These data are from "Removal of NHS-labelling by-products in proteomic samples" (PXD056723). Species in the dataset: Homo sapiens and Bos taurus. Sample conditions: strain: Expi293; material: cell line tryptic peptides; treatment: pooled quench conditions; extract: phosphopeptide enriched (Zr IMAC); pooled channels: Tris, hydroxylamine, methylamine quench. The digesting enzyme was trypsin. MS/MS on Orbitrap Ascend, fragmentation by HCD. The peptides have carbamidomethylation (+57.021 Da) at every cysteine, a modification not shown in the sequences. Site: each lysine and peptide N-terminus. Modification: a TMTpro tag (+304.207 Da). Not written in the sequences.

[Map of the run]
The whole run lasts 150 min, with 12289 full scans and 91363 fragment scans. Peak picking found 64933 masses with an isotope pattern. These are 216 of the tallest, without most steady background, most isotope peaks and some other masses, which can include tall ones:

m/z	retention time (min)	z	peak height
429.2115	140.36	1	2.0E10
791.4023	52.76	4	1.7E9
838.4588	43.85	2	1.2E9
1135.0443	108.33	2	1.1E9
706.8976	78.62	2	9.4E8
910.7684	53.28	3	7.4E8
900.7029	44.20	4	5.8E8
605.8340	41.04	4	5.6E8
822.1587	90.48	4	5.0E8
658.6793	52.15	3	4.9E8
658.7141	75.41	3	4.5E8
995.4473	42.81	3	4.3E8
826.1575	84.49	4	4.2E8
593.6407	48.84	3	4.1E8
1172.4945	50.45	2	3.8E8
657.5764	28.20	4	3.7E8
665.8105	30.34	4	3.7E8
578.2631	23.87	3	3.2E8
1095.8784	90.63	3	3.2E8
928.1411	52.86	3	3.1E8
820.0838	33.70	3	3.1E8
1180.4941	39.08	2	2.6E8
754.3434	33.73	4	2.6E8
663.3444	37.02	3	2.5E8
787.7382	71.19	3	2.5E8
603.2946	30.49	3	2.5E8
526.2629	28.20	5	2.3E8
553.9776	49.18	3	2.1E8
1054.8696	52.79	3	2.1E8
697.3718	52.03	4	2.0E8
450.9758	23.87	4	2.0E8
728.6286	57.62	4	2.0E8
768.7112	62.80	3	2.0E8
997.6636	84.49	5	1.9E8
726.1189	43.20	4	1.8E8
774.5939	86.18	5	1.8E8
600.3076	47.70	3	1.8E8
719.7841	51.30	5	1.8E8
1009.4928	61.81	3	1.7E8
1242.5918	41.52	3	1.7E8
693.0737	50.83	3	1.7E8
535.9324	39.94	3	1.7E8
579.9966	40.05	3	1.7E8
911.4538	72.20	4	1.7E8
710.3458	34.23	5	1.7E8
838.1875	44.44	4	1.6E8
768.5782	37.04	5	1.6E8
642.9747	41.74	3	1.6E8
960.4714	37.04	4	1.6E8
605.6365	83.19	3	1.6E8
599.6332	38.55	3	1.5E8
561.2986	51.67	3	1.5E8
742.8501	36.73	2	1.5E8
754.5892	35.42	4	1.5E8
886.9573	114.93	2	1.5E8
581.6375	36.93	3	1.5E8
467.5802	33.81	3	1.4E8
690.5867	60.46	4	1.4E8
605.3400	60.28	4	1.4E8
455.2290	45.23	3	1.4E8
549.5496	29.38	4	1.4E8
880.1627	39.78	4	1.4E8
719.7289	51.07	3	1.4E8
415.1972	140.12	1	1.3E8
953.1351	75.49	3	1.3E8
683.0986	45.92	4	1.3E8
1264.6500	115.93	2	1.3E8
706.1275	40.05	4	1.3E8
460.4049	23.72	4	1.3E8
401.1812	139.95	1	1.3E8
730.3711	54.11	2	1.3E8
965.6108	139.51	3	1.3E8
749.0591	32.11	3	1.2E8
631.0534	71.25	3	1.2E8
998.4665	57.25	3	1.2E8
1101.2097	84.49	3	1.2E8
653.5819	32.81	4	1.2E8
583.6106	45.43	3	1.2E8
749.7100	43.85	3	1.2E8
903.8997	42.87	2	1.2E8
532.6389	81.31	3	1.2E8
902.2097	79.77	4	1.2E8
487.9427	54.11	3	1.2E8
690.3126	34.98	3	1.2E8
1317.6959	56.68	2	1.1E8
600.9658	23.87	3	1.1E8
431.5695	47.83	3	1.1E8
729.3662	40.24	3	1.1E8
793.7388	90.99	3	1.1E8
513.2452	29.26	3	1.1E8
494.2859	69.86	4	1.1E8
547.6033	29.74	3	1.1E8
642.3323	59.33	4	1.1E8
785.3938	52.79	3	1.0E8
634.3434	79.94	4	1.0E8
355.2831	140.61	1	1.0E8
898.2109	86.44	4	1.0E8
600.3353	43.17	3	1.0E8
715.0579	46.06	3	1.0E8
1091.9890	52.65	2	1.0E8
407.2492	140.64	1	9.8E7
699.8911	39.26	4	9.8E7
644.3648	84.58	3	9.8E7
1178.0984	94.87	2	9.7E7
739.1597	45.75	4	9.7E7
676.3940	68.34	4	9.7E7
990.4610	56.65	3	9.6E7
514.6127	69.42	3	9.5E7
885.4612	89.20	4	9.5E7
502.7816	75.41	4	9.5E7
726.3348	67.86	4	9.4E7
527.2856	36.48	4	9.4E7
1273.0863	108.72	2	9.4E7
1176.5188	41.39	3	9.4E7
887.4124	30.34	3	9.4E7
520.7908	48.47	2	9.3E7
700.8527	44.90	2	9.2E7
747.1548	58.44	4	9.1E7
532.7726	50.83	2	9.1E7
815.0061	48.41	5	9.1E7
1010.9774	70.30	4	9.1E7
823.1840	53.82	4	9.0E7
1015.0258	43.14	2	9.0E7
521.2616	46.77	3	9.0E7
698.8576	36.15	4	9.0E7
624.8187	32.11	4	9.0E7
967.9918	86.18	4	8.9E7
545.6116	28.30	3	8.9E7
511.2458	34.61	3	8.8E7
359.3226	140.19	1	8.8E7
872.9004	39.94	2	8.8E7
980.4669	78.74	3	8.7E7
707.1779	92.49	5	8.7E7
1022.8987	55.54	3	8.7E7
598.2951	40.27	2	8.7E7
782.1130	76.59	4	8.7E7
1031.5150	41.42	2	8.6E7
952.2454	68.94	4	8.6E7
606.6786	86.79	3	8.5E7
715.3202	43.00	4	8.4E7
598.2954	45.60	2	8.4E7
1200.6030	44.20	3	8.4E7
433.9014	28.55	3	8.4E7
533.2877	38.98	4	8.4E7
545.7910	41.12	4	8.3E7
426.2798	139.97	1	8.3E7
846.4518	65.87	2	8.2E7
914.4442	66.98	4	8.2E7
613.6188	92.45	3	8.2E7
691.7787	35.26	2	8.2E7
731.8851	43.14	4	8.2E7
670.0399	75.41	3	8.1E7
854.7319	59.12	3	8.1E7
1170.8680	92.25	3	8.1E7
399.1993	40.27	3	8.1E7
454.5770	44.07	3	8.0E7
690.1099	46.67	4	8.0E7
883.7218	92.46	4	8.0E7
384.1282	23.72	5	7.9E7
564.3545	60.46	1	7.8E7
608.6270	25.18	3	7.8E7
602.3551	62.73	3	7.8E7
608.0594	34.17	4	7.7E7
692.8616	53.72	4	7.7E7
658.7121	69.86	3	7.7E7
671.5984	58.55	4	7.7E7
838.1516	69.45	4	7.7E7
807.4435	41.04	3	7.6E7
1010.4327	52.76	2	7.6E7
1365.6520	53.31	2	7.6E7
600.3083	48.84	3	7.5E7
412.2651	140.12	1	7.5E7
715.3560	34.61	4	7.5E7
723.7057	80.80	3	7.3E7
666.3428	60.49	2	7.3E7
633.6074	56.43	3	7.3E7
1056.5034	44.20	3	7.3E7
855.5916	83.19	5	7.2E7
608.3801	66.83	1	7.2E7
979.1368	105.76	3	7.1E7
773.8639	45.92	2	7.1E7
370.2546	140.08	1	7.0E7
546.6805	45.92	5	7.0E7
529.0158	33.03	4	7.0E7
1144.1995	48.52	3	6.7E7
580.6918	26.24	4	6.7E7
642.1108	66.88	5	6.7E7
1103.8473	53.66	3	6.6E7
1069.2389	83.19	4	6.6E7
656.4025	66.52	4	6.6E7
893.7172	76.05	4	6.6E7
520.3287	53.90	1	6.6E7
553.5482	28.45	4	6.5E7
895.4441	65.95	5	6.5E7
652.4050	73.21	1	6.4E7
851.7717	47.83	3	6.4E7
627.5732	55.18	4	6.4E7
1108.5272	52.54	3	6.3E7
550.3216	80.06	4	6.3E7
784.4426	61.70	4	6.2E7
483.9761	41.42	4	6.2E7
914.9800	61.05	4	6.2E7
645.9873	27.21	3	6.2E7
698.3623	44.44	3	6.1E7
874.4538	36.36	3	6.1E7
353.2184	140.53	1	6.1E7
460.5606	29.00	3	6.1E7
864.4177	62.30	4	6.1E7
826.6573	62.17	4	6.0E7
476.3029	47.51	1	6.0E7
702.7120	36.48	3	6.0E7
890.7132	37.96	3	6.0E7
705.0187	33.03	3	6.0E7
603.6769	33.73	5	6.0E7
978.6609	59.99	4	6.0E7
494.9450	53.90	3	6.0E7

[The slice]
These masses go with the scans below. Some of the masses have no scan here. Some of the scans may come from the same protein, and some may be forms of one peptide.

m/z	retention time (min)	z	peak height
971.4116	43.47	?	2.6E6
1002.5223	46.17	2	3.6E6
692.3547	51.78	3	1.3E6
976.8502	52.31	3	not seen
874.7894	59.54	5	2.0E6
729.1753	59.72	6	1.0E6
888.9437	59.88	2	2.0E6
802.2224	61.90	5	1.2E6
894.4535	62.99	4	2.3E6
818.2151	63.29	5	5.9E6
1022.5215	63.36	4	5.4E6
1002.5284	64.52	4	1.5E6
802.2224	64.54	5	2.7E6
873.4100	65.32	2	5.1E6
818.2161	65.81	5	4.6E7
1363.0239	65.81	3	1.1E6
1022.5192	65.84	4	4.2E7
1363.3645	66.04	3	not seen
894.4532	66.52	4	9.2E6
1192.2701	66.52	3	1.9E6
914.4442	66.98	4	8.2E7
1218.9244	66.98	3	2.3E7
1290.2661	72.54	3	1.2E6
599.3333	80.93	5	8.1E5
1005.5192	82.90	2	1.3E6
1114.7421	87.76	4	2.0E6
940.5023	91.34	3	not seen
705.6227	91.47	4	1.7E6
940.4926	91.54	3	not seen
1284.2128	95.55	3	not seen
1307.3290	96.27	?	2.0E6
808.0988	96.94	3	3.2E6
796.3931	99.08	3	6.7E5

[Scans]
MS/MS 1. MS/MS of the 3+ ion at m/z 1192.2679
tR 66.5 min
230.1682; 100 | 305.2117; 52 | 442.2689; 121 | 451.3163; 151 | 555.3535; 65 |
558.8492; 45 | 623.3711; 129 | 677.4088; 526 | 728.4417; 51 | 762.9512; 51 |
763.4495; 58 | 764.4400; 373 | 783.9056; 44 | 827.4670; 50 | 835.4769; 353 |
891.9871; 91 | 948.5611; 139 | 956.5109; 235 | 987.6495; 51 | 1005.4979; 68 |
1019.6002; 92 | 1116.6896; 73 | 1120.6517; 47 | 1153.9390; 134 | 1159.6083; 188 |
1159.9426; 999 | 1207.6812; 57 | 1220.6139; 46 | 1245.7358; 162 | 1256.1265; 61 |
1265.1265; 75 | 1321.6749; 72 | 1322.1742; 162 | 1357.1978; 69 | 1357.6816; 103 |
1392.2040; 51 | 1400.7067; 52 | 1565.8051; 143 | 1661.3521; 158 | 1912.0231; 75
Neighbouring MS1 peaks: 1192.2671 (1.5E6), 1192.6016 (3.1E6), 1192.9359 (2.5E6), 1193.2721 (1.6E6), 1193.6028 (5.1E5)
Putative peptide: HIKEEPLS[Phospho]EEEPCTSTAIASPEK (firm)
Fragment matches:
y1 +K: 451.3163
y3 +PE: 677.4088
y4 +S: 764.4400
y5 +A: 835.4769
y6 +I: 948.5611
y7 +A: 1019.6002
y8 +T: 1120.6517
y9 +S: 1207.6812
y12 +PCT: 1565.8051
b1 +H: 442.2689
b2 +I: 555.3535
b3 +K: 987.6495
b4 +E: 1116.6896
b4++: 558.8492
b5 +E: 1245.7358
b5++: 623.3711
b7++ +PL: 728.4417
b11++: 1005.4979
b8-H3PO4++: 762.9512
b9-H3PO4++: 827.4670
b10-H3PO4++: 891.9871
b11-H3PO4: 1912.0231
b11-H3PO4++: 956.5109
b17-H3PO4++: 1265.1265
b18-H3PO4++: 1321.6749
b19-H3PO4++: 1357.1978
b20-H3PO4++: 1400.7067
p-H3PO4+++: 1159.6083
whole tag: 305.2117
b8-H3PO4++ M+1: 763.4495
b18-H3PO4++ M+1: 1322.1742

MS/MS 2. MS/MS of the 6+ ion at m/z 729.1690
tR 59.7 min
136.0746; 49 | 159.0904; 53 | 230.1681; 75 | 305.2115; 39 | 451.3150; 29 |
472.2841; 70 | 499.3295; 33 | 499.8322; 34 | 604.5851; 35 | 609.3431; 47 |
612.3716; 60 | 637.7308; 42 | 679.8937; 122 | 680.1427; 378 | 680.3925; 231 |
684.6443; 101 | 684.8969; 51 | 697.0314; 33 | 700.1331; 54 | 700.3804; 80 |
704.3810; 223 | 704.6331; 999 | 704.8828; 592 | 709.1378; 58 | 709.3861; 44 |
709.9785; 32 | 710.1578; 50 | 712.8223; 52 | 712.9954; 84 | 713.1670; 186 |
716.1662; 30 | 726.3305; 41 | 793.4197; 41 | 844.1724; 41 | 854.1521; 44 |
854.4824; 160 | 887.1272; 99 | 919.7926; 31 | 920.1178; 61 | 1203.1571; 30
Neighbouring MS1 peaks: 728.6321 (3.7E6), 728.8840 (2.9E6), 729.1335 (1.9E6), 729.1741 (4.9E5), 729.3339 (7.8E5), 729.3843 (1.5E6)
Putative peptide: no peptide assigned

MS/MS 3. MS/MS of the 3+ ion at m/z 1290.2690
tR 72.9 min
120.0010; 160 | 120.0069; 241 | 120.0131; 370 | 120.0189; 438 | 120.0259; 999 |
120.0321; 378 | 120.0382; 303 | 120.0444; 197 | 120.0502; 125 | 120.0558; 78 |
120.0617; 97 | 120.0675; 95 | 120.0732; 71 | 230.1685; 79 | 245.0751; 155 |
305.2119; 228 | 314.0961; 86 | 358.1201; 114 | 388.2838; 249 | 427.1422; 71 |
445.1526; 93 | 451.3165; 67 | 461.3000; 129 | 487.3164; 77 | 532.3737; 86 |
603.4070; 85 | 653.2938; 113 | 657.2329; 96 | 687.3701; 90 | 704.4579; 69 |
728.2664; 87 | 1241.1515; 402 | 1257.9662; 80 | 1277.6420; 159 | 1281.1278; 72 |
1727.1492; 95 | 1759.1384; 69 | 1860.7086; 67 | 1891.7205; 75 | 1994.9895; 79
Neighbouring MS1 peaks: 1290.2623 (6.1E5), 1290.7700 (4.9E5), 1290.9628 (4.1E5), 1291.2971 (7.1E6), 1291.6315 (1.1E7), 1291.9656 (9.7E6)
Putative peptide: none found

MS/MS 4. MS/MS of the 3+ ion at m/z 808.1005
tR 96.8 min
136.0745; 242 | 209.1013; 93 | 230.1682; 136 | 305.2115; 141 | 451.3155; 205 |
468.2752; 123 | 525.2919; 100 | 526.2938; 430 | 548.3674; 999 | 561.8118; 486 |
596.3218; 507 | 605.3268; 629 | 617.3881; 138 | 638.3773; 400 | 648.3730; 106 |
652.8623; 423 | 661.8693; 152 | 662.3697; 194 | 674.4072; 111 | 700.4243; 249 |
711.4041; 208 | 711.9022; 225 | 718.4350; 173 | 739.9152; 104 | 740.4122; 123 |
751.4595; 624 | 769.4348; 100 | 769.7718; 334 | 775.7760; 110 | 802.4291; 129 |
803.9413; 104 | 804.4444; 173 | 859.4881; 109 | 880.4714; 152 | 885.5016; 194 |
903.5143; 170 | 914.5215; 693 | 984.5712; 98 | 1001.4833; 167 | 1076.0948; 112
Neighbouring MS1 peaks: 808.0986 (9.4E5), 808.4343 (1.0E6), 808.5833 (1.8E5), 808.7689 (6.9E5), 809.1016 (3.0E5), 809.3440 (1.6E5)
Putative peptide: YGLIYHASLVGQTS[Phospho]PK (firm)
Fragment matches:
y1 +K: 451.3155
y2 +P: 548.3674
y6: 1001.4833
b1 +Y: 468.2752
b2 +G: 525.2919
b3 +L: 638.3773
b4 +I: 751.4595
b5 +Y: 914.5215
b6++ +H: 526.2938
b7++ +A: 561.8118
b8++ +S: 605.3268
b9++ +L: 661.8693
b10++ +V: 711.4041
b11++ +G: 739.9152
b12++ +Q: 803.9413
y3-H3PO4: 617.3881
y4-H3PO4: 718.4350
y6-H3PO4: 903.5143
b8-H2O++: 596.3218
b9-H2O++: 652.8623
p-NH3+++: 802.4291
int. HA: 209.1013
immonium Y: 136.0745
whole tag: 305.2115
b9++ M+1: 662.3697
b10++ M+1: 711.9022
b11++ M+1: 740.4122
b12++ M+1: 804.4444

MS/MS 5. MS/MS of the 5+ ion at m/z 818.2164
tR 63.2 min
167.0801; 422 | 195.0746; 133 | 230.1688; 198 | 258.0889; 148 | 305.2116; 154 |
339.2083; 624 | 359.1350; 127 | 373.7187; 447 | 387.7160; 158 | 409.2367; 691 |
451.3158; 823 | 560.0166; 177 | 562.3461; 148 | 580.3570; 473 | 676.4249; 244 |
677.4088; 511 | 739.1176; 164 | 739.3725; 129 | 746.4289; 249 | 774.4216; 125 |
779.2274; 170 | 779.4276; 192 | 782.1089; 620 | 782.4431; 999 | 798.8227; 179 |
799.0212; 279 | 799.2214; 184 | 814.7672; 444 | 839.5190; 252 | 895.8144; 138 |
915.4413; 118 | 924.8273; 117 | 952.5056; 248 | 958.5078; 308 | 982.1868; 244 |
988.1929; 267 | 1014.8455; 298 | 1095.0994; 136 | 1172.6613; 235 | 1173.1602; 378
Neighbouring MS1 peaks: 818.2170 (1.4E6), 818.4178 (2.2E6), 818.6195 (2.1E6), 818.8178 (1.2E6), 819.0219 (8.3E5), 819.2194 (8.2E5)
Putative peptide: KHIKEEPLS[Phospho]EEEPCTSTAIAS[Phospho]PEK (fair); KHIKEEPLSEEEPCTS[Phospho]TAIAS[Phospho]PEK (speculative); KHIKEEPLSEEEPCTST[Phospho]AIAS[Phospho]PEK (speculative)
Positional isomers that this scan does not fully resolve.
Fragment matches (best match):
y1 +K: 451.3158
y2 +E: 580.3570
y3 +P: 677.4088
y3++: 339.2083
y5 +AS[Phospho]: 915.4413
b6++: 839.5190
b6+++: 560.0166
b12+++: 814.7672
y2-H2O: 562.3461
y4-H3PO4: 746.4289
y4-H3PO4++: 373.7187
y5-H3PO4++: 409.2367
b12-H3PO4++: 1172.6613
int. PC: 258.0889
int. PCT: 359.1350
whole tag: 305.2116
b12-H3PO4++ M+1: 1173.1602

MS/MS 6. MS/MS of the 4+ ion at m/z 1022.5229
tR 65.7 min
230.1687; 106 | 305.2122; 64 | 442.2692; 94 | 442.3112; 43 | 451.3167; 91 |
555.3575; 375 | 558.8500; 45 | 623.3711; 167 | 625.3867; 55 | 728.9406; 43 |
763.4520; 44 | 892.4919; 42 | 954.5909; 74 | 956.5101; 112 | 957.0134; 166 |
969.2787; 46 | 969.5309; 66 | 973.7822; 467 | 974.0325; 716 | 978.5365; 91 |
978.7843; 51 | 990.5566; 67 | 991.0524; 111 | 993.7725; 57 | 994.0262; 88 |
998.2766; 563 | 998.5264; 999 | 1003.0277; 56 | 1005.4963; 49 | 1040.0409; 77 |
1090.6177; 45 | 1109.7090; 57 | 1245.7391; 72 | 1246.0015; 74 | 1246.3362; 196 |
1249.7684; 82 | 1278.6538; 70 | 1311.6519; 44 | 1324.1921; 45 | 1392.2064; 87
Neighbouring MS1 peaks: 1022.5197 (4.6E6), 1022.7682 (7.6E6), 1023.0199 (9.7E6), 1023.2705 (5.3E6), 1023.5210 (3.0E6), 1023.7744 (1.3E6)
Compared with scan 1, this peptide measures about 512.28 Da heavier. Shared peaks include scan 1's b1, b2, b4++, b5, b5++, b11++ and y1.
Putative peptide: HIKEEPLS[Phospho]EEEPCTSTAIAS[Phospho]PEKK (good)
Fragment matches:
y1 +K: 451.3167
y2++ +K: 442.3112
y4 +PE: 1109.7090
b1 +H: 442.2692
b2 +I: 555.3575
b4++ +KE: 558.8500
b5 +E: 1245.7391
b5++: 623.3711
b11++: 1005.4963
y6-H3PO4: 1249.7684
y6-H3PO4++: 625.3867
y13-H3PO4++: 990.5566
b11-H3PO4++: 956.5101
whole tag: 305.2122
b11-H3PO4++ M+1: 957.0134
y13-H3PO4++ M+1: 991.0524

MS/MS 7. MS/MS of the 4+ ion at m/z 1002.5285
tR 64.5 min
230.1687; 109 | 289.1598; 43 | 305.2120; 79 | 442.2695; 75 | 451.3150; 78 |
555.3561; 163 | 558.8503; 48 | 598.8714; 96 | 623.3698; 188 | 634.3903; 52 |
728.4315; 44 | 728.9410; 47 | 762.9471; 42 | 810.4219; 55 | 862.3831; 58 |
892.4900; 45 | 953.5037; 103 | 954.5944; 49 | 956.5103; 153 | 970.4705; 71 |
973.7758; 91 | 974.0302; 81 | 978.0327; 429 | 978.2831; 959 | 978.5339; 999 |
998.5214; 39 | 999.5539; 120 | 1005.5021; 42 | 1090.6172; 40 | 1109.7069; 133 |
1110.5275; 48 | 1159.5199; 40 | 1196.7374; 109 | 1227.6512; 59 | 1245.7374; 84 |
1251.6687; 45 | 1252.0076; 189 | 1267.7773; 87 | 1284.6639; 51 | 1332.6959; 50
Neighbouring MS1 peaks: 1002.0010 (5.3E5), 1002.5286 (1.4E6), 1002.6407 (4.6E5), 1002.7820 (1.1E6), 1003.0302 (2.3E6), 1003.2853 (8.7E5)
Compared with scan 6, this peptide measures about 79.98 Da lighter. The peaks in common include scan 6's b1, b2, b4++, b5, b5++, b11++, y1 and y4.
Putative peptide: HIKEEPLS[Phospho]EEEPCTSTAIASPEKK (good)
Fragment matches:
y1 +K: 451.3150
y4 +PEK: 1109.7069
y5 +S: 1196.7374
y5++: 598.8714
y6 +A: 1267.7773
y6++: 634.3903
y13++: 999.5539
b1 +H: 442.2695
b2 +I: 555.3561
b4++ +KE: 558.8503
b5 +E: 1245.7374
b5++: 623.3698
b7++ +PL: 728.4315
b11++: 1005.5021
y19-H3PO4++: 1332.6959
b8-H3PO4++: 762.9471
b11-H3PO4++: 956.5103
p-H3PO4++++: 978.0327
whole tag: 305.2120
p-H3PO4++++ M+1: 978.2831
p-H3PO4++++ M+2: 978.5339

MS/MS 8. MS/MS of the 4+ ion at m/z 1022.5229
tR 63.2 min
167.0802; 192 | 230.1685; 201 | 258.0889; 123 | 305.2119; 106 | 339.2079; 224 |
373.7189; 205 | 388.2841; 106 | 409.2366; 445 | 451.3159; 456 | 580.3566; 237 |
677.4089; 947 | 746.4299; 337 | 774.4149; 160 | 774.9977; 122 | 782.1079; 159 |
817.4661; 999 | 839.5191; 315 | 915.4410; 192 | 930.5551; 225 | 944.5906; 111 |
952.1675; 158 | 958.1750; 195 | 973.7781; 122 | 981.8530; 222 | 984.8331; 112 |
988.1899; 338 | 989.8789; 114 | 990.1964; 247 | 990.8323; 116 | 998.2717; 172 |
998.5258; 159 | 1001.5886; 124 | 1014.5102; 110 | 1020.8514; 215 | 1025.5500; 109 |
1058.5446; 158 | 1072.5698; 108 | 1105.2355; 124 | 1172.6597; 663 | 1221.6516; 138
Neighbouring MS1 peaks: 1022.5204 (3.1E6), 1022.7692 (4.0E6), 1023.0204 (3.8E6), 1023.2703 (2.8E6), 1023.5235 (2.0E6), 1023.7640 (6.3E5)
Putative peptide: KHIKEEPLS[Phospho]EEEPCTSTAIAS[Phospho]PEK (fair)
Fragment matches:
y1 +K: 451.3159
y2 +E: 580.3566
y3 +P: 677.4089
y3++: 339.2079
y5 +AS[Phospho]: 915.4410
b5++: 774.9977
b6++ +E: 839.5191
b8++ +PL: 944.5906
b12++: 1221.6516
y4-H3PO4: 746.4299
y4-H3PO4++: 373.7189
y5-H3PO4: 817.4661
y5-H3PO4++: 409.2366
y6-H3PO4: 930.5551
y7-H3PO4: 1001.5886
b12-H3PO4++: 1172.6597
int. PC: 258.0889
whole tag: 305.2119

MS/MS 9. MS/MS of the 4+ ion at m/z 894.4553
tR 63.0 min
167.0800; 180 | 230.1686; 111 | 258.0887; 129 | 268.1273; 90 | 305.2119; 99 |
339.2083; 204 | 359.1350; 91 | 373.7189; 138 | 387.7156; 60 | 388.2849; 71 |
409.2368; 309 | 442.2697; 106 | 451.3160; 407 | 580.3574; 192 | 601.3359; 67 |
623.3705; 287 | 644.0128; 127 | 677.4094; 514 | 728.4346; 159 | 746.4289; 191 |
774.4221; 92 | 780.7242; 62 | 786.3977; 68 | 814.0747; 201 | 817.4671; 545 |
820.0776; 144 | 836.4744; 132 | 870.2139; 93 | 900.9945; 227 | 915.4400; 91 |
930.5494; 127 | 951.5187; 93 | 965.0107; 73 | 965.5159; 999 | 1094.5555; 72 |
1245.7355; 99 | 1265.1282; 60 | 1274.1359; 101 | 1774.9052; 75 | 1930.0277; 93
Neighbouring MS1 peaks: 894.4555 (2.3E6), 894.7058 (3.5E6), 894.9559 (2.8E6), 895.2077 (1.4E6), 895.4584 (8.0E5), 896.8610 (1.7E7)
The same neutral mass as scan 1, in a different charge state, but 4 min earlier. A modification may sit on another residue here, which would move the fragments between the two sites. The peaks in common include scan 1's b1, b5, b5++, b7++, y1 and y3.
Putative peptide: HIKEEPLSEEEPCTSTAIAS[Phospho]PEK (firm)
Fragment matches:
y1 +K: 451.3160
y2 +E: 580.3574
y3 +P: 677.4094
y3++: 339.2083
y5 +AS[Phospho]: 915.4400
b1 +H: 442.2697
b5: 1245.7355
b5++: 623.3705
b7++ +PL: 728.4346
b9++ +SE: 836.4744
b10++ +E: 900.9945
b11 +E: 1930.0277
b11++: 965.5159
b11+++: 644.0128
b17++: 1274.1359
y4-H3PO4: 746.4289
y4-H3PO4++: 373.7189
y5-H3PO4: 817.4671
y5-H3PO4++: 409.2368
y6-H3PO4: 930.5494
b17-H2O++: 1265.1282
int. PC: 258.0887
int. PCT: 359.1350
whole tag: 305.2119

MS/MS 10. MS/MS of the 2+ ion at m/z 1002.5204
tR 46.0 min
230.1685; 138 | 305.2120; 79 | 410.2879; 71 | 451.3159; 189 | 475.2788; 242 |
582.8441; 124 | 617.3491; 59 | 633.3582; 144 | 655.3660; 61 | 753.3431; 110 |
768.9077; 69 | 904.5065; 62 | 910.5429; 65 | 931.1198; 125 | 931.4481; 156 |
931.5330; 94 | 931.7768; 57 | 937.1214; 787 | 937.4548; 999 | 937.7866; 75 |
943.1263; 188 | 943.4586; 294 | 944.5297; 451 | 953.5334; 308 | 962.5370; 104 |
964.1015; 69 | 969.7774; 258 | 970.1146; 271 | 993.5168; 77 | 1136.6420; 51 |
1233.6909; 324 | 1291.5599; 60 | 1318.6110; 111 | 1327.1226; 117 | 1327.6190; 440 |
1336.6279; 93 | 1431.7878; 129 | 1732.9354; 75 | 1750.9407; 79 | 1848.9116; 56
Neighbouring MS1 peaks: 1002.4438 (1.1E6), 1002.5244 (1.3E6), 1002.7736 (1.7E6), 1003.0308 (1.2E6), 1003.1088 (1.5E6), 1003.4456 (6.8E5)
Putative peptide: TS[Phospho]PTPPESATTVK (fair); T[Phospho]SPTPPESATTVK (speculative)
Positional isomers that this scan does not fully resolve.
Fragment matches (best match):
y1 +K: 451.3159
y6: 910.5429
y8 +PE: 1136.6420
y9 +P: 1233.6909
y9++: 617.3491
y11 +PT: 1431.7878
b2-H3PO4: 475.2788
b4-H2O: 753.3431
p-H3PO4++: 953.5334
p-H2O++: 993.5168
whole tag: 305.2120

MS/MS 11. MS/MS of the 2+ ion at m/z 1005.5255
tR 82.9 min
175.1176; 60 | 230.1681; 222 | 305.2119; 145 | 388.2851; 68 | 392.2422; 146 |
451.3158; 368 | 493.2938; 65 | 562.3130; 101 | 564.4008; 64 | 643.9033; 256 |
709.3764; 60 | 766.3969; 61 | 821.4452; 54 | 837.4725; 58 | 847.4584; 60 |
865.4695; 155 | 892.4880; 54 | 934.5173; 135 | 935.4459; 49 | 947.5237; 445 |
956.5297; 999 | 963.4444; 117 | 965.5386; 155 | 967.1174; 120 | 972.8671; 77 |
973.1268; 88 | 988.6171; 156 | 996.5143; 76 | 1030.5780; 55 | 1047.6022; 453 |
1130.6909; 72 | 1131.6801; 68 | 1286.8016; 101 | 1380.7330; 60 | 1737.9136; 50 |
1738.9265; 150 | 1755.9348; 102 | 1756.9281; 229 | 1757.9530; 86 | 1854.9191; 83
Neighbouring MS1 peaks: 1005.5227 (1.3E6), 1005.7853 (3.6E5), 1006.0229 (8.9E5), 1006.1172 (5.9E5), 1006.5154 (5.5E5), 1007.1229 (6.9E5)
Putative peptide: STS[Phospho]FGVPNANSIK (firm)
Fragment matches:
y1 +K: 451.3158
y2 +I: 564.4008
y7: 1047.6022
b1 +S: 392.2422
b2 +T: 493.2938
b6: 963.4444
y7-NH3: 1030.5780
b3-H3PO4: 562.3130
b4-H3PO4: 709.3764
b5-H3PO4: 766.3969
b6-H3PO4: 865.4695
a6: 935.4459
p-H3PO4++: 956.5297
p-H2O++: 996.5143
whole tag: 305.2119

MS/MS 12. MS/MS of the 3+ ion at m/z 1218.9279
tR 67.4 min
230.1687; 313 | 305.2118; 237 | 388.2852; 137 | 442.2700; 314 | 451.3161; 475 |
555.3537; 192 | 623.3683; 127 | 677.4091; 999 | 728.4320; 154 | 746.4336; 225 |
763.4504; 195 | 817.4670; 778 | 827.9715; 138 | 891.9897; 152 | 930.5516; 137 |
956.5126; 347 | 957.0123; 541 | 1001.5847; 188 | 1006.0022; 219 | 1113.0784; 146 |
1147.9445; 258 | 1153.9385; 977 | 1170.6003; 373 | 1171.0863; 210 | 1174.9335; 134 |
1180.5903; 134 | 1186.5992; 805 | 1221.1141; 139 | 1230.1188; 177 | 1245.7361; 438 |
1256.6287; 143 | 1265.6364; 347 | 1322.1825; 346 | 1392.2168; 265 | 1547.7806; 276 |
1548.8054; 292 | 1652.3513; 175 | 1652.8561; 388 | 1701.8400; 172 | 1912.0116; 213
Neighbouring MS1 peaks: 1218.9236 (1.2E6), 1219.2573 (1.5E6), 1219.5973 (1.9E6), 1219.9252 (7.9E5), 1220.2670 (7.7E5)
Compared with scan 9, this peptide measures about 79.97 Da heavier. Recurring here: that scan's b1, b5, b5++, b7++, y1 and y3.
Putative peptide: HIKEEPLS[Phospho]EEEPCTSTAIAS[Phospho]PEK (firm)
Fragment matches:
y1 +K: 451.3161
y3 +PE: 677.4091
b1 +H: 442.2700
b2 +I: 555.3537
b5 +KEE: 1245.7361
b5++: 623.3683
b7++ +PL: 728.4320
y4-H3PO4: 746.4336
y5-H3PO4: 817.4670
y6-H3PO4: 930.5516
y7-H3PO4: 1001.5847
y12-H3PO4: 1547.7806
b10-H3PO4++: 891.9897
b11-H3PO4: 1912.0116
b11-H3PO4++: 956.5126
whole tag: 305.2118
b11-H3PO4++ M+1: 957.0123

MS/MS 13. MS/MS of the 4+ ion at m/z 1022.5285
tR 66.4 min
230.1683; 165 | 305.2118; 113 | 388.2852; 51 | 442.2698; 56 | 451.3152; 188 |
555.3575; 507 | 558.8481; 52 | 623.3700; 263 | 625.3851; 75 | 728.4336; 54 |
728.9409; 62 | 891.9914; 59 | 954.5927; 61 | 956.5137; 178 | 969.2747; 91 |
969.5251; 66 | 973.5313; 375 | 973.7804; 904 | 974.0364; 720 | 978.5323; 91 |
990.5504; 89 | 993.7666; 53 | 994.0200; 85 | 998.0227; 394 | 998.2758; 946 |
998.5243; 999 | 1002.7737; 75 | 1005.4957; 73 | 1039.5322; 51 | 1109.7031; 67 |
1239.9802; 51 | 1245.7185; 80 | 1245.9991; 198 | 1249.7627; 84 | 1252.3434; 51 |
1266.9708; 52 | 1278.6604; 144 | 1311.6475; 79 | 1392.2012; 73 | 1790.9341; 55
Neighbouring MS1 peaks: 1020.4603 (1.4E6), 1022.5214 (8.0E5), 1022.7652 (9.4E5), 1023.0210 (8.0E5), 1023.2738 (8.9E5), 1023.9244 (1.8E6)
Same precursor as scan 6. Shared peaks include scan 6's b1, b2, b4++, b5, b5++, b11++, y1 and y4.
Putative peptide: HIKEEPLS[Phospho]EEEPCTSTAIAS[Phospho]PEKK (good)
Fragment matches:
y1 +K: 451.3152
y4 +PEK: 1109.7031
y13++: 1039.5322
b1 +H: 442.2698
b2 +I: 555.3575
b4++ +KE: 558.8481
b5 +E: 1245.7185
b5++: 623.3700
b7++ +PL: 728.4336
b11++: 1005.4957
y6-H3PO4: 1249.7627
y6-H3PO4++: 625.3851
y13-H3PO4++: 990.5504
b10-H3PO4++: 891.9914
b11-H3PO4++: 956.5137
p-H3PO4++++: 998.0227
whole tag: 305.2118
b7++ M+1: 728.9409
p-H3PO4++++ M+1: 998.2758
p-H3PO4++++ M+2: 998.5243

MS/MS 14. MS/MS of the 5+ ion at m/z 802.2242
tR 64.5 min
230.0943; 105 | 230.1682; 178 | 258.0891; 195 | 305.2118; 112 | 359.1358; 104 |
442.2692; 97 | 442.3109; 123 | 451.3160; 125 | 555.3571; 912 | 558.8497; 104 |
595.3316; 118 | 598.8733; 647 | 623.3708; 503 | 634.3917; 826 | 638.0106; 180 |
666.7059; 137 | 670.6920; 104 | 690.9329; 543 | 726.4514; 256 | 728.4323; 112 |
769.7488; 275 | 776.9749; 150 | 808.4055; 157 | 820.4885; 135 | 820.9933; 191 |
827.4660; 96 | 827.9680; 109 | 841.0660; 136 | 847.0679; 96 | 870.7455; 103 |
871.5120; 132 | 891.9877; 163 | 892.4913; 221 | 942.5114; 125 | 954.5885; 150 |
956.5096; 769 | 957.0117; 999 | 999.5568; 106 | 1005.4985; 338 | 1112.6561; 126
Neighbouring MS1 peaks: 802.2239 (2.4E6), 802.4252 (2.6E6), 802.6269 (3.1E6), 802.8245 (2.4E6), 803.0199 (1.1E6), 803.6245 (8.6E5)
Same neutral mass as scan 7, at another charge and at about the same time. Shared peaks include that scan's b4++, b5++, b7++, b11++, y1, y5++, y6++ and y13++.
Putative peptide: HIKEEPLS[Phospho]EEEPCTSTAIASPEKK (firm)
Fragment matches:
y1 +K: 451.3160
y2++ +K: 442.3109
y5++ +SPE: 598.8733
y6++ +A: 634.3917
y7++ +I: 690.9329
y8++ +A: 726.4514
y9++ +T: 776.9749
y10++ +S: 820.4885
y13++ +PCT: 999.5568
y13+++: 666.7059
b1 +H: 442.2692
b2 +I: 555.3571
b4++ +KE: 558.8497
b5++ +E: 623.3708
b7++ +PL: 728.4323
b11++: 1005.4985
y12-NH3++: 942.5114
b9-H3PO4++: 827.4660
b10-H3PO4++: 891.9877
b11-H3PO4++: 956.5096
int. PC-CO: 230.0943
int. PC: 258.0891
int. PCT: 359.1358
whole tag: 305.2118
y10++ M+1: 820.9933
b9-H3PO4++ M+1: 827.9680
b10-H3PO4++ M+1: 892.4913
b11-H3PO4++ M+1: 957.0117

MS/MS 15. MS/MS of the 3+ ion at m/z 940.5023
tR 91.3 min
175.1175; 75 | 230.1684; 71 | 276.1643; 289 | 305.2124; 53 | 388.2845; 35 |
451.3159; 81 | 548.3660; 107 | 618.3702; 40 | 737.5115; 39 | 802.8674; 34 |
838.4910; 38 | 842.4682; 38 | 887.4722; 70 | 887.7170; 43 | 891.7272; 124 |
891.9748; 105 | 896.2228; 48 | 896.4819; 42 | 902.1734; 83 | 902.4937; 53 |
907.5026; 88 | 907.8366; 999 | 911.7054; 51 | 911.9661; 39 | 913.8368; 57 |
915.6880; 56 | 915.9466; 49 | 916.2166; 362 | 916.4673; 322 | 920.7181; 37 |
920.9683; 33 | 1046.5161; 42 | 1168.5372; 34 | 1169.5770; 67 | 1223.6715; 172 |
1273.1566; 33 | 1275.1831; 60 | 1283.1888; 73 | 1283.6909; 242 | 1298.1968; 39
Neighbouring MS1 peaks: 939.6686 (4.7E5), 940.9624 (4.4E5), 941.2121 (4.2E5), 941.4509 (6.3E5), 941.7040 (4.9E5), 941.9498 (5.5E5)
Putative peptide: KS[Phospho]PSLESLSRPPSLGFGDTR (tentative); KSPS[Phospho]LESLSRPPSLGFGDTR (speculative); KSPSLESLS[Phospho]RPPSLGFGDTR (speculative); KSPSLES[Phospho]LSRPPSLGFGDTR (speculative)
Positional isomers that this scan does not fully resolve.
Fragment matches (best match):
y1 +R: 175.1175
y2 +T: 276.1643
y10: 1046.5161
b1 +K: 737.5115
b2-NH3: 887.4722
b10-H3PO4++: 838.4910
b18-H3PO4++: 1223.6715
p-H3PO4+++: 907.8366
whole tag: 305.2124

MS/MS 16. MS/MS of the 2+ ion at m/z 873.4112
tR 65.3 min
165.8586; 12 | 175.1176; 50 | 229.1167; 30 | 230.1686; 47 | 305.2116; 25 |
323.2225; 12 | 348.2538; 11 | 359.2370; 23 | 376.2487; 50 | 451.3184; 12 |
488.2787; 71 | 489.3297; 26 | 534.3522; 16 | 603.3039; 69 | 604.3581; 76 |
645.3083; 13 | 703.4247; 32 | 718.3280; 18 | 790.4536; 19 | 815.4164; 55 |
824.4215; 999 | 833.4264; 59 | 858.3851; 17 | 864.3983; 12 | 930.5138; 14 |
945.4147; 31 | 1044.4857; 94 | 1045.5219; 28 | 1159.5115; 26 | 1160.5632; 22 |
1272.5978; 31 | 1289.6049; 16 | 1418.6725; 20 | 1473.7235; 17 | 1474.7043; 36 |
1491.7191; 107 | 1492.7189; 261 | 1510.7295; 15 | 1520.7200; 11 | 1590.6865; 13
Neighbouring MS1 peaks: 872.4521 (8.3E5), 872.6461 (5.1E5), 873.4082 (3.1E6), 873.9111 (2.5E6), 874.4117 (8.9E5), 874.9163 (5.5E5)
Putative peptide: ALDVSAS[Phospho]DDEIAR (firm)
Fragment matches:
y1 +R: 175.1176
y3 +IA: 359.2370
y4 +E: 488.2787
y5 +D: 603.3039
y6 +D: 718.3280
b1 +A: 376.2487
b2 +L: 489.3297
b3 +D: 604.3581
b4 +V: 703.4247
b5 +S: 790.4536
y8-H3PO4: 858.3851
y9-H3PO4: 945.4147
y10-H3PO4: 1044.4857
y11-H3PO4: 1159.5115
y12-H3PO4: 1272.5978
b7-H3PO4: 930.5138
b9-H3PO4: 1160.5632
b10-H3PO4: 1289.6049
b12-H3PO4: 1473.7235
a1: 348.2538
p-H3PO4++: 824.4215
p-H2O++: 864.3983
int. LD: 229.1167
whole tag: 305.2116

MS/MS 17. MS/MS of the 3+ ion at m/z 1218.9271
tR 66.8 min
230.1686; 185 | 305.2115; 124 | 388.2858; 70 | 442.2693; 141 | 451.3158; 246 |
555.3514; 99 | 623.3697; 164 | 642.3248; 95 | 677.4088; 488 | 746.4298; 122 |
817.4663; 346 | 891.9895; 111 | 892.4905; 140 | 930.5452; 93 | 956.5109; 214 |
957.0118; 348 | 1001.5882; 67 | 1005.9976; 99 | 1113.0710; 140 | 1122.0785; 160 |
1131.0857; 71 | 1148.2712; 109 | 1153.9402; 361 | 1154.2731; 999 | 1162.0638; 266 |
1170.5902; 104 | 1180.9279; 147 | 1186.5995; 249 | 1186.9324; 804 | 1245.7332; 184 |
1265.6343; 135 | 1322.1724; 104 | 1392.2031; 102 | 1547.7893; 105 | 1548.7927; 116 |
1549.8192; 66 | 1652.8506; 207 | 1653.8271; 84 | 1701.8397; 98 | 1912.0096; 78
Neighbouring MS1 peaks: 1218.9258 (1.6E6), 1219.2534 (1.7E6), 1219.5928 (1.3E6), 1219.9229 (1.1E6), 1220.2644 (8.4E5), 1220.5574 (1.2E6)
The same precursor as scan 12. The peaks in common include scan 12's b1, b2, b5, b5++, y1 and y3.
Putative peptide: HIKEEPLS[Phospho]EEEPCTSTAIAS[Phospho]PEK (firm)
Fragment matches:
y1 +K: 451.3158
y3 +PE: 677.4088
b1 +H: 442.2693
b2 +I: 555.3514
b5 +KEE: 1245.7332
b5++: 623.3697
y4-H3PO4: 746.4298
y5-H3PO4: 817.4663
y6-H3PO4: 930.5452
y7-H3PO4: 1001.5882
y12-H3PO4: 1547.7893
b10-H3PO4++: 891.9895
b11-H3PO4: 1912.0096
b11-H3PO4++: 956.5109
whole tag: 305.2115
b10-H3PO4++ M+1: 892.4905
b11-H3PO4++ M+1: 957.0118
y12-H3PO4 M+1: 1548.7927

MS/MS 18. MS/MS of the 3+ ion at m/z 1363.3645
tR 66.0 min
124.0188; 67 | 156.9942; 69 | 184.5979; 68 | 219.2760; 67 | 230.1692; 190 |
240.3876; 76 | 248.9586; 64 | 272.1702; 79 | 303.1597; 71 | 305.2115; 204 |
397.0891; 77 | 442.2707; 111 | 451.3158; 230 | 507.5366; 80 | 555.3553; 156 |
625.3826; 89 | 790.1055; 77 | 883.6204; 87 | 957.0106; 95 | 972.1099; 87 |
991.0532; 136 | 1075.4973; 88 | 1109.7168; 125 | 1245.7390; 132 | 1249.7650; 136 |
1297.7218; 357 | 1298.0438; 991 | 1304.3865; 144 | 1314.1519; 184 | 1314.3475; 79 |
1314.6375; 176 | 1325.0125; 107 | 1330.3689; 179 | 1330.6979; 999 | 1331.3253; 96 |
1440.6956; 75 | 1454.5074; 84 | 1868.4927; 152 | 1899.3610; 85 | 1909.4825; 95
Putative peptide: HIKEEPLS[Phospho]EEEPCTSTAIAS[Phospho]PEKK via the M+1 peak (tentative); HIKEEPLSEEEPCTS[Phospho]TAIAS[Phospho]PEKK via the M+1 peak (speculative); HIKEEPLSEEEPCT[Phospho]STAIAS[Phospho]PEKK via the M+1 peak (speculative); HIKEEPLSEEEPCTST[Phospho]AIAS[Phospho]PEKK via the M+1 peak (speculative)
Positional isomers that this scan does not fully resolve.
Fragment matches (best match):
y1 +K: 451.3158
y2 +K: 883.6204
y4 +PE: 1109.7168
b1 +H: 442.2707
b2 +I: 555.3553
b5 +KEE: 1245.7390
y6-H3PO4: 1249.7650
y6-H3PO4++: 625.3826
b20-H3PO4++: 1440.6956
p-H3PO4+++: 1330.3689
whole tag: 305.2115
p-H3PO4+++ M+1: 1330.6979

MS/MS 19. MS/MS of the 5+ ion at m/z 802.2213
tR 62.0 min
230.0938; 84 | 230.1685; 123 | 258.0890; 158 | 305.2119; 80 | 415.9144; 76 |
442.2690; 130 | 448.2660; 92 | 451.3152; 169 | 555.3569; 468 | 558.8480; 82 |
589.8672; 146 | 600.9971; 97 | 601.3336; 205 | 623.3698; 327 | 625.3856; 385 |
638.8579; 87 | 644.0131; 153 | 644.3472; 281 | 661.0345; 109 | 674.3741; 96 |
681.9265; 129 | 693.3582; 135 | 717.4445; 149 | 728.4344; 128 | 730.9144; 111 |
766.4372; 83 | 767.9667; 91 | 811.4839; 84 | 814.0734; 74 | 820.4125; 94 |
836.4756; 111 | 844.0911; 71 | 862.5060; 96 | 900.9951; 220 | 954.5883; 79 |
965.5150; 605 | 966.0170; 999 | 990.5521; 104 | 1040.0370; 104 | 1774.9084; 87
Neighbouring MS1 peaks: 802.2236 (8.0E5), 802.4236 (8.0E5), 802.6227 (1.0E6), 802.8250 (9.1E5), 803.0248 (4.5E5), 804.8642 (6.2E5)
Same precursor as scan 14, but 2 min earlier. A modification may sit on another residue here, which would move the fragments between the two sites. The peaks in common include scan 14's b1, b2, b4++, b5++, b7++ and y1.
Putative peptide: HIKEEPLSEEEPCTSTAIAS[Phospho]PEKK (firm)
Fragment matches:
y1 +K: 451.3152
y5++: 638.8579
y6++ +A: 674.3741
y7++ +I: 730.9144
y8++ +A: 766.4372
y13+++: 693.3582
b1 +H: 442.2690
b2 +I: 555.3569
b4++ +KE: 558.8480
b5++ +E: 623.3698
b5+++: 415.9144
b6+++ +P: 448.2660
b7++ +L: 728.4344
b9++ +SE: 836.4756
b10++ +E: 900.9951
b10+++: 600.9971
b11++ +E: 965.5150
b11+++: 644.0131
y5-H3PO4++: 589.8672
y6-H3PO4++: 625.3856
y7-H3PO4++: 681.9265
y8-H3PO4++: 717.4445
y9-H3PO4++: 767.9667
y10-H3PO4++: 811.4839
y13-H3PO4++: 990.5521
y23-NH3++: 1774.9084
int. PC-CO: 230.0938
int. PC: 258.0890
whole tag: 305.2119
b10+++ M+1: 601.3336
b11+++ M+1: 644.3472
b11++ M+1: 966.0170

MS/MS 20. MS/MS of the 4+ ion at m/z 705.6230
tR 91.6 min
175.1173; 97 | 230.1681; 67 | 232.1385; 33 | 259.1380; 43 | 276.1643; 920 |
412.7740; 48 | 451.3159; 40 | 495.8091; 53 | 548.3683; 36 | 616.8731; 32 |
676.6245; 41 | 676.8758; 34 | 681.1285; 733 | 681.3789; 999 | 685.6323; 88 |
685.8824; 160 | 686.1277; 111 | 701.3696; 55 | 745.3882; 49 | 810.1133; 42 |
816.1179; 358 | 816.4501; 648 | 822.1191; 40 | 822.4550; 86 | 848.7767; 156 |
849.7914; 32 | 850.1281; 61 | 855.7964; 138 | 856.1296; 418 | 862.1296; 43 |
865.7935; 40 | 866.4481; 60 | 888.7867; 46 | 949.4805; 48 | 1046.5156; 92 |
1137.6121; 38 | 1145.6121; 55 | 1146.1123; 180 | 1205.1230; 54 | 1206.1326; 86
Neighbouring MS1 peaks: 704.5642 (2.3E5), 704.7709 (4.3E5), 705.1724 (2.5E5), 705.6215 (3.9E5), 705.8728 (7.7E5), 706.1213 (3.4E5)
Putative peptide: KSPS[Phospho]LESLSRPPSLGFGDTR (tentative); KS[Phospho]PSLESLSRPPSLGFGDTR (speculative)
Positional isomers that this scan does not fully resolve.
Fragment matches (best match):
y1 +R: 175.1173
y2 +T: 276.1643
y10: 1046.5156
y14++: 745.3882
y16++ +LE: 866.4481
b2++ +KS: 412.7740
b18+++: 848.7767
y2-NH3: 259.1380
b4-H3PO4++: 495.8091
b6-H3PO4++: 616.8731
b17-H2O++: 1206.1326
p-H3PO4++++: 681.1285
p-NH3++++: 701.3696
p-H3PO4++++ M+1: 681.3789

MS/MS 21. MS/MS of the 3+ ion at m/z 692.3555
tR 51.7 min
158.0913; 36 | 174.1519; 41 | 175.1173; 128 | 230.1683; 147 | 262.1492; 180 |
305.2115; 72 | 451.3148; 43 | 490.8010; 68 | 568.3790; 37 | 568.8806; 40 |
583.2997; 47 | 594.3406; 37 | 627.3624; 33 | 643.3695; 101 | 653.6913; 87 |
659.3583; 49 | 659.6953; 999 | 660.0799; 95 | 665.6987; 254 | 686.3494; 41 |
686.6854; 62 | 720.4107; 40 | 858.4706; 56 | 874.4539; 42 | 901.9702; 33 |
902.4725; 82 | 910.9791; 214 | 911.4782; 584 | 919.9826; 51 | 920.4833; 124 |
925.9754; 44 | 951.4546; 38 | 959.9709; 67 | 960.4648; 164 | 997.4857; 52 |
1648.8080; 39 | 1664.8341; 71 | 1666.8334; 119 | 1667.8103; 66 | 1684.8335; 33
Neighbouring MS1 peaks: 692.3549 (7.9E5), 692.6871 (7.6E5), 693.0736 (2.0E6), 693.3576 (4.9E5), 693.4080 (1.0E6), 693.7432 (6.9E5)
Putative peptide: SSKS[Phospho]STSLAFESR (tentative); S[Phospho]SKSSTSLAFESR (speculative); SS[Phospho]KSSTSLAFESR (speculative)
Positional isomers that this scan does not fully resolve.
Fragment matches (best match):
y1 +R: 175.1173
y2 +S: 262.1492
y9: 997.4857
b5++: 583.2997
y1-NH3: 158.0913
y12-NH3: 1666.8334
b4-H3PO4++: 490.8010
b9-H3PO4++: 720.4107
b11-H3PO4++: 858.4706
p-H3PO4+++: 659.6953
p-H2O+++: 686.3494
p-NH3+++: 686.6854

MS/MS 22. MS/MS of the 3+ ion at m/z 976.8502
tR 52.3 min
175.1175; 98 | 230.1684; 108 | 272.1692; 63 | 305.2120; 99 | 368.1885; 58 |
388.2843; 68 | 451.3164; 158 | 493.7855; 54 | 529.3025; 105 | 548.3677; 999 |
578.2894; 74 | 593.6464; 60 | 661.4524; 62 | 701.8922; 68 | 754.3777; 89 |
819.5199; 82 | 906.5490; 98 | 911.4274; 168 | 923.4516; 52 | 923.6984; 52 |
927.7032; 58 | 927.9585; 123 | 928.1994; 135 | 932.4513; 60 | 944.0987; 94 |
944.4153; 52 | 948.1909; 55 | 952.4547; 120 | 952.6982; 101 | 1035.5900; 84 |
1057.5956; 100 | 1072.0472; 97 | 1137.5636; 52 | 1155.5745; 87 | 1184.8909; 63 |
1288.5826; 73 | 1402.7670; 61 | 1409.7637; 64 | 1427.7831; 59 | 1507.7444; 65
Putative peptide: no confident match

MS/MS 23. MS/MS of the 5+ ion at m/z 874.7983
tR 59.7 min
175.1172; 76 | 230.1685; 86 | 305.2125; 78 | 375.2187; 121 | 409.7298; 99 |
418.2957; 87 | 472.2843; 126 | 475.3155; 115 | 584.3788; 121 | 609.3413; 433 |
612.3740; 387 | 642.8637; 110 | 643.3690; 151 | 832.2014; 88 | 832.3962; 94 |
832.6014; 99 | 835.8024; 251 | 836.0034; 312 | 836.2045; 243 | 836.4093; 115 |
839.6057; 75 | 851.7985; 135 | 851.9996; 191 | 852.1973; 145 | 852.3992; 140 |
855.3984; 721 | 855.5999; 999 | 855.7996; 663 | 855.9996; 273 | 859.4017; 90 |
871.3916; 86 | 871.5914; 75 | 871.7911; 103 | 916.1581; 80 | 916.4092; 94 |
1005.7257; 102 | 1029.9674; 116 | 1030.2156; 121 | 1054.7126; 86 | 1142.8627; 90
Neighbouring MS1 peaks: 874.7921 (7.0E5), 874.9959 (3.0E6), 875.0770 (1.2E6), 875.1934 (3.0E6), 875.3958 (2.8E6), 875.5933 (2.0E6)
Putative peptide: IGHHS[Phospho]TS[Phospho]DDSSAYRSVDEVNYWDKQDHPISR (speculative); IGHHS[Phospho]TSDDS[Phospho]SAYRSVDEVNYWDKQDHPISR (speculative); IGHHS[Phospho]TSDDSSAYRS[Phospho]VDEVNYWDKQDHPISR (speculative); IGHHS[Phospho]TSDDSS[Phospho]AYRSVDEVNYWDKQDHPISR (speculative)
Positional isomers that this scan does not fully resolve.
Fragment matches (best match):
y1 +R: 175.1172
y4 +PIS: 472.2843
y5 +H: 609.3413
y8++ +KQD: 642.8637
b1 +I: 418.2957
b2 +G: 475.3155
b3 +H: 612.3740
b4++ +H: 375.2187
b5-H3PO4++: 409.7298
a3: 584.3788
p-NH3^5: 871.3916
whole tag: 305.2125
y8++ M+1: 643.3690
p-NH3^5 M+1: 871.5914
p-NH3^5 M+2: 871.7911

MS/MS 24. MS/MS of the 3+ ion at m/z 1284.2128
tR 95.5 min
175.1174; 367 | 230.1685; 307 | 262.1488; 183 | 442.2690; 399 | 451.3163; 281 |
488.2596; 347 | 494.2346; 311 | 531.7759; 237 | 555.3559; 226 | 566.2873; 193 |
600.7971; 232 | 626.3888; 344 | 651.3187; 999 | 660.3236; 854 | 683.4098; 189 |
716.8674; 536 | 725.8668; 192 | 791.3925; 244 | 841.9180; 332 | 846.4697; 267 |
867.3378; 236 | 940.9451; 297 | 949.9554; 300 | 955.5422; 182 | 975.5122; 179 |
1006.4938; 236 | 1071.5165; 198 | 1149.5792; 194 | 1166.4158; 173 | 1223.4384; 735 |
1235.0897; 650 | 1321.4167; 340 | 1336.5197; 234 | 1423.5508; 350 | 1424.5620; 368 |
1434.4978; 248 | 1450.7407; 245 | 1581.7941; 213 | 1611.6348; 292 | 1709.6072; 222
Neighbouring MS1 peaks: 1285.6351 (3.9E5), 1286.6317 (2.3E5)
Putative peptide: HLAGYESSSTLMTSELESTSLGDS[Phospho]DEEDTMSR via the M+1 peak (firm)
Fragment matches:
y1 +R: 175.1174
y2 +S: 262.1488
y4 +TM: 494.2346
y7 +EED: 867.3378
y11: 1321.4167
y12 +L: 1434.4978
y15 +STS: 1709.6072
b1 +H: 442.2690
b2 +L: 555.3559
b3 +A: 626.3888
b4 +G: 683.4098
b5 +Y: 846.4697
b6 +E: 975.5122
b6++: 488.2596
b7++ +S: 531.7759
b8 +S: 1149.5792
b11 +STL: 1450.7407
b11++: 725.8668
b12++ +M: 791.3925
b13++ +T: 841.9180
b15++ +SE: 949.9554
b16++ +L: 1006.4938
y10-H3PO4: 1166.4158
y11-H3PO4: 1223.4384
y12-H3PO4: 1336.5197
y13-H3PO4: 1423.5508
y15-H3PO4: 1611.6348
b8-H2O++: 566.2873
b10-H2O++: 660.3236
b11-H2O++: 716.8674
b15-H2O++: 940.9451
y13-H3PO4 M+1: 1424.5620

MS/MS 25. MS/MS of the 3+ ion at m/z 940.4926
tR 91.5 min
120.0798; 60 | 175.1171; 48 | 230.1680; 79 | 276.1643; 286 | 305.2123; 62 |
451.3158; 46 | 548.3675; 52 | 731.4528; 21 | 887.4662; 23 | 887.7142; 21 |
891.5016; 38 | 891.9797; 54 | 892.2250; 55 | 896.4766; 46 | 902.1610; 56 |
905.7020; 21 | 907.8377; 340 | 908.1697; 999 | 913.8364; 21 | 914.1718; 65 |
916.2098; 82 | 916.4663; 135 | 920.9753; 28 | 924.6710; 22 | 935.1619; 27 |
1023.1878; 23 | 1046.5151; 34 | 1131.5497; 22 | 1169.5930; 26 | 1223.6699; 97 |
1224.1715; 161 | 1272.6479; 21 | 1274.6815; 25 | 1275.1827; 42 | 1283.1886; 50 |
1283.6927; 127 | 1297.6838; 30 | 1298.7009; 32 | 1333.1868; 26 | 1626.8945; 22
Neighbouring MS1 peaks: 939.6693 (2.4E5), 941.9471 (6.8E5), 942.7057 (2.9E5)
Putative peptide: KS[Phospho]PSLESLSRPPSLGFGDTR (tentative); KSPS[Phospho]LESLSRPPSLGFGDTR (speculative); KSPSLES[Phospho]LSRPPSLGFGDTR (speculative)
Positional isomers that this scan does not fully resolve.
Fragment matches (best match):
y1 +R: 175.1171
y2 +T: 276.1643
y10: 1046.5151
b18++: 1272.6479
b18-H3PO4++: 1223.6699
p-H3PO4+++: 907.8377
immonium F: 120.0798
whole tag: 305.2123
p-H3PO4+++ M+1: 908.1697
b18-H3PO4++ M+1: 1224.1715

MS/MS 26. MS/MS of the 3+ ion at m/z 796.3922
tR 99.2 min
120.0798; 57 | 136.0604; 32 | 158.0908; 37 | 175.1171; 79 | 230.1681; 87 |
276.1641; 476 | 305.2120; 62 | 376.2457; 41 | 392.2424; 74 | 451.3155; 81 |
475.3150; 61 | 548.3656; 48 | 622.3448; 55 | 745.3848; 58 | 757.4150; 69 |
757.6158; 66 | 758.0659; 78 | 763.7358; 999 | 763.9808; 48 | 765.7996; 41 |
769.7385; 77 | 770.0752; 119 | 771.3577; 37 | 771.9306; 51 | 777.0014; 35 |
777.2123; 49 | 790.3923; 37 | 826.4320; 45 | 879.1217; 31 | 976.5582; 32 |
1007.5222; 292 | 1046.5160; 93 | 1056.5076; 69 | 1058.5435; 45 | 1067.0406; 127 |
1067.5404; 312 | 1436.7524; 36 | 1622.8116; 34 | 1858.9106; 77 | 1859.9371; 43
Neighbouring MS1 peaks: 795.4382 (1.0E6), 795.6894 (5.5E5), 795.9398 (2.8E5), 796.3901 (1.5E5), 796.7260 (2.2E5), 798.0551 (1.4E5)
Putative peptide: SPS[Phospho]LESLSRPPSLGFGDTR (fair); S[Phospho]PSLESLSRPPSLGFGDTR (speculative)
Positional isomers that this scan does not fully resolve.
Fragment matches (best match):
y1 +R: 175.1171
y2 +T: 276.1641
y10: 1046.5160
y14++: 745.3848
b1 +S: 392.2424
b17++: 1056.5076
y1-NH3: 158.0908
b9-H3PO4++: 622.3448
b17-H3PO4++: 1007.5222
p-H3PO4+++: 763.7358
p-H2O+++: 790.3923
immonium F: 120.0798
whole tag: 305.2120

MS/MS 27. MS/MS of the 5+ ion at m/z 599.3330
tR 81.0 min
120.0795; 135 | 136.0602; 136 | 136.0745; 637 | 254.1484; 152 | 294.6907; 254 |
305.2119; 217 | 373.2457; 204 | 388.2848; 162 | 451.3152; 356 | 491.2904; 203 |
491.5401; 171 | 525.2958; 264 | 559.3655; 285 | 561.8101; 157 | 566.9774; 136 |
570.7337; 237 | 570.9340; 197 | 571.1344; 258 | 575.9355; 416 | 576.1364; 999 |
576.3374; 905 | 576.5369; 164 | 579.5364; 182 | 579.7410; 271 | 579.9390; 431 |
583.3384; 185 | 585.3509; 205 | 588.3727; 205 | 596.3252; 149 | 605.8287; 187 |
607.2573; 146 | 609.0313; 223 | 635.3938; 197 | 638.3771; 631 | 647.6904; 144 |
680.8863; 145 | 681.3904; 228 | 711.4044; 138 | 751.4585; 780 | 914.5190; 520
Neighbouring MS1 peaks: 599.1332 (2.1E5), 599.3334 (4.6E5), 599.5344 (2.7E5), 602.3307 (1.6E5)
Putative peptide: YGLIYHASLVGQTS[Phospho]PKHK via the M+1 peak (tentative); YGLIYHAS[Phospho]LVGQTSPKHK via the M+1 peak (speculative); YGLIYHASLVGQT[Phospho]SPKHK via the M+1 peak (speculative)
Positional isomers that this scan does not fully resolve.
Fragment matches (best match):
y1 +K: 451.3152
y2 +H: 588.3727
y2++: 294.6907
y4++ +PK: 559.3655
y4+++: 373.2457
y12+++: 647.6904
b2 +YG: 525.2958
b3 +L: 638.3771
b4 +I: 751.4585
b5 +Y: 914.5190
b7++ +HA: 561.8101
b10++ +SLV: 711.4044
b8-H2O++: 596.3252
p-H3PO4^5: 579.5364
immonium Y: 136.0745
whole tag: 305.2119
p-H3PO4^5 M+1: 579.7410
p-H3PO4^5 M+2: 579.9390

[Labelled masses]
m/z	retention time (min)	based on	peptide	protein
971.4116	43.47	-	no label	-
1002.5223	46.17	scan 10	TS[Phospho]PTPPESATTVK (site uncertain)	SPECC1
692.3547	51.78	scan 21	SSKS[Phospho]STSLAFESR (site uncertain)	SPECC1
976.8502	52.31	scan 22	no label	-
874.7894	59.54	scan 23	IGHHS[Phospho]TS[Phospho]DDSSAYRSVDEVNYWDKQDHPISR (only a guess)	BCKDHA, if the peptide is right
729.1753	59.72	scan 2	no label	-
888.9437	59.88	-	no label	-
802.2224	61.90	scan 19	HIKEEPLSEEEPCTSTAIAS[Phospho]PEKK	NOP58
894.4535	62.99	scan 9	HIKEEPLSEEEPCTSTAIAS[Phospho]PEK	NOP58
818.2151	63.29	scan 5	KHIKEEPLS[Phospho]EEEPCTSTAIAS[Phospho]PEK (site uncertain)	NOP58
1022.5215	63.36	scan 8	KHIKEEPLS[Phospho]EEEPCTSTAIAS[Phospho]PEK (uncertain)	NOP58, if the peptide is right
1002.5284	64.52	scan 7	HIKEEPLS[Phospho]EEEPCTSTAIASPEKK	NOP58
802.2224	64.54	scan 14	HIKEEPLS[Phospho]EEEPCTSTAIASPEKK	NOP58
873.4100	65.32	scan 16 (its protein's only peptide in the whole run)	ALDVSAS[Phospho]DDEIAR	APEH (rests on one peptide)
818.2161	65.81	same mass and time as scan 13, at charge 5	HIKEEPLS[Phospho]EEEPCTSTAIAS[Phospho]PEKK	NOP58
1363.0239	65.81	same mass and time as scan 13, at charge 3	HIKEEPLS[Phospho]EEEPCTSTAIAS[Phospho]PEKK	NOP58
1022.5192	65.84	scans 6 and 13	HIKEEPLS[Phospho]EEEPCTSTAIAS[Phospho]PEKK	NOP58
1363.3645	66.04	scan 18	HIKEEPLS[Phospho]EEEPCTSTAIAS[Phospho]PEKK via the M+1 peak (site uncertain)	NOP58
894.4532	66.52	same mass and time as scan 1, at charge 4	HIKEEPLS[Phospho]EEEPCTSTAIASPEK	NOP58
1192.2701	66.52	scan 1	HIKEEPLS[Phospho]EEEPCTSTAIASPEK	NOP58
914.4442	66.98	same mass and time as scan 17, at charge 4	HIKEEPLS[Phospho]EEEPCTSTAIAS[Phospho]PEK	NOP58
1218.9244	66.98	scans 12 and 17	HIKEEPLS[Phospho]EEEPCTSTAIAS[Phospho]PEK	NOP58
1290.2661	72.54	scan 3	no label	-
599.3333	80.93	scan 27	YGLIYHASLVGQTS[Phospho]PKHK via the M+1 peak (site uncertain)	NOP58
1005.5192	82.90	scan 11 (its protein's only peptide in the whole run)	STS[Phospho]FGVPNANSIK	SMTN (rests on one peptide)
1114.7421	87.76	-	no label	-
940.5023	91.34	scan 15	KS[Phospho]PSLESLSRPPSLGFGDTR (only a guess)	SPECC1, if the peptide is right
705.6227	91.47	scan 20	KSPS[Phospho]LESLSRPPSLGFGDTR (site uncertain)	SPECC1
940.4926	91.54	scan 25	KS[Phospho]PSLESLSRPPSLGFGDTR (only a guess)	SPECC1, if the peptide is right
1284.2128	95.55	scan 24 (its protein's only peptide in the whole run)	HLAGYESSSTLMTSELESTSLGDS[Phospho]DEEDTMSR via the M+1 peak	DVL2 (rests on one peptide)
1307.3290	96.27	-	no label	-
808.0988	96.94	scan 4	YGLIYHASLVGQTS[Phospho]PK	NOP58
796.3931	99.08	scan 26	SPS[Phospho]LESLSRPPSLGFGDTR (site uncertain)	SPECC1

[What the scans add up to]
- Scans 1, 4, 5, 6, 7, 9, 12, 13, 14, 17, 18, 19 and 27: 5 peptides of Nucleolar protein 58 (NOP58, Q9Y2X3). These scans cover residues 338-355 and 494-518 of its 529 residues. Scan 8 may belong here too.
- Scans 10, 20, 21 and 26: 4 peptides of Cytospin-B (SPECC1, Q5M775). These scans cover residues 34-46, 809-821 and 911-930 of its 1068 residues. Scans 15 and 25 may belong here too.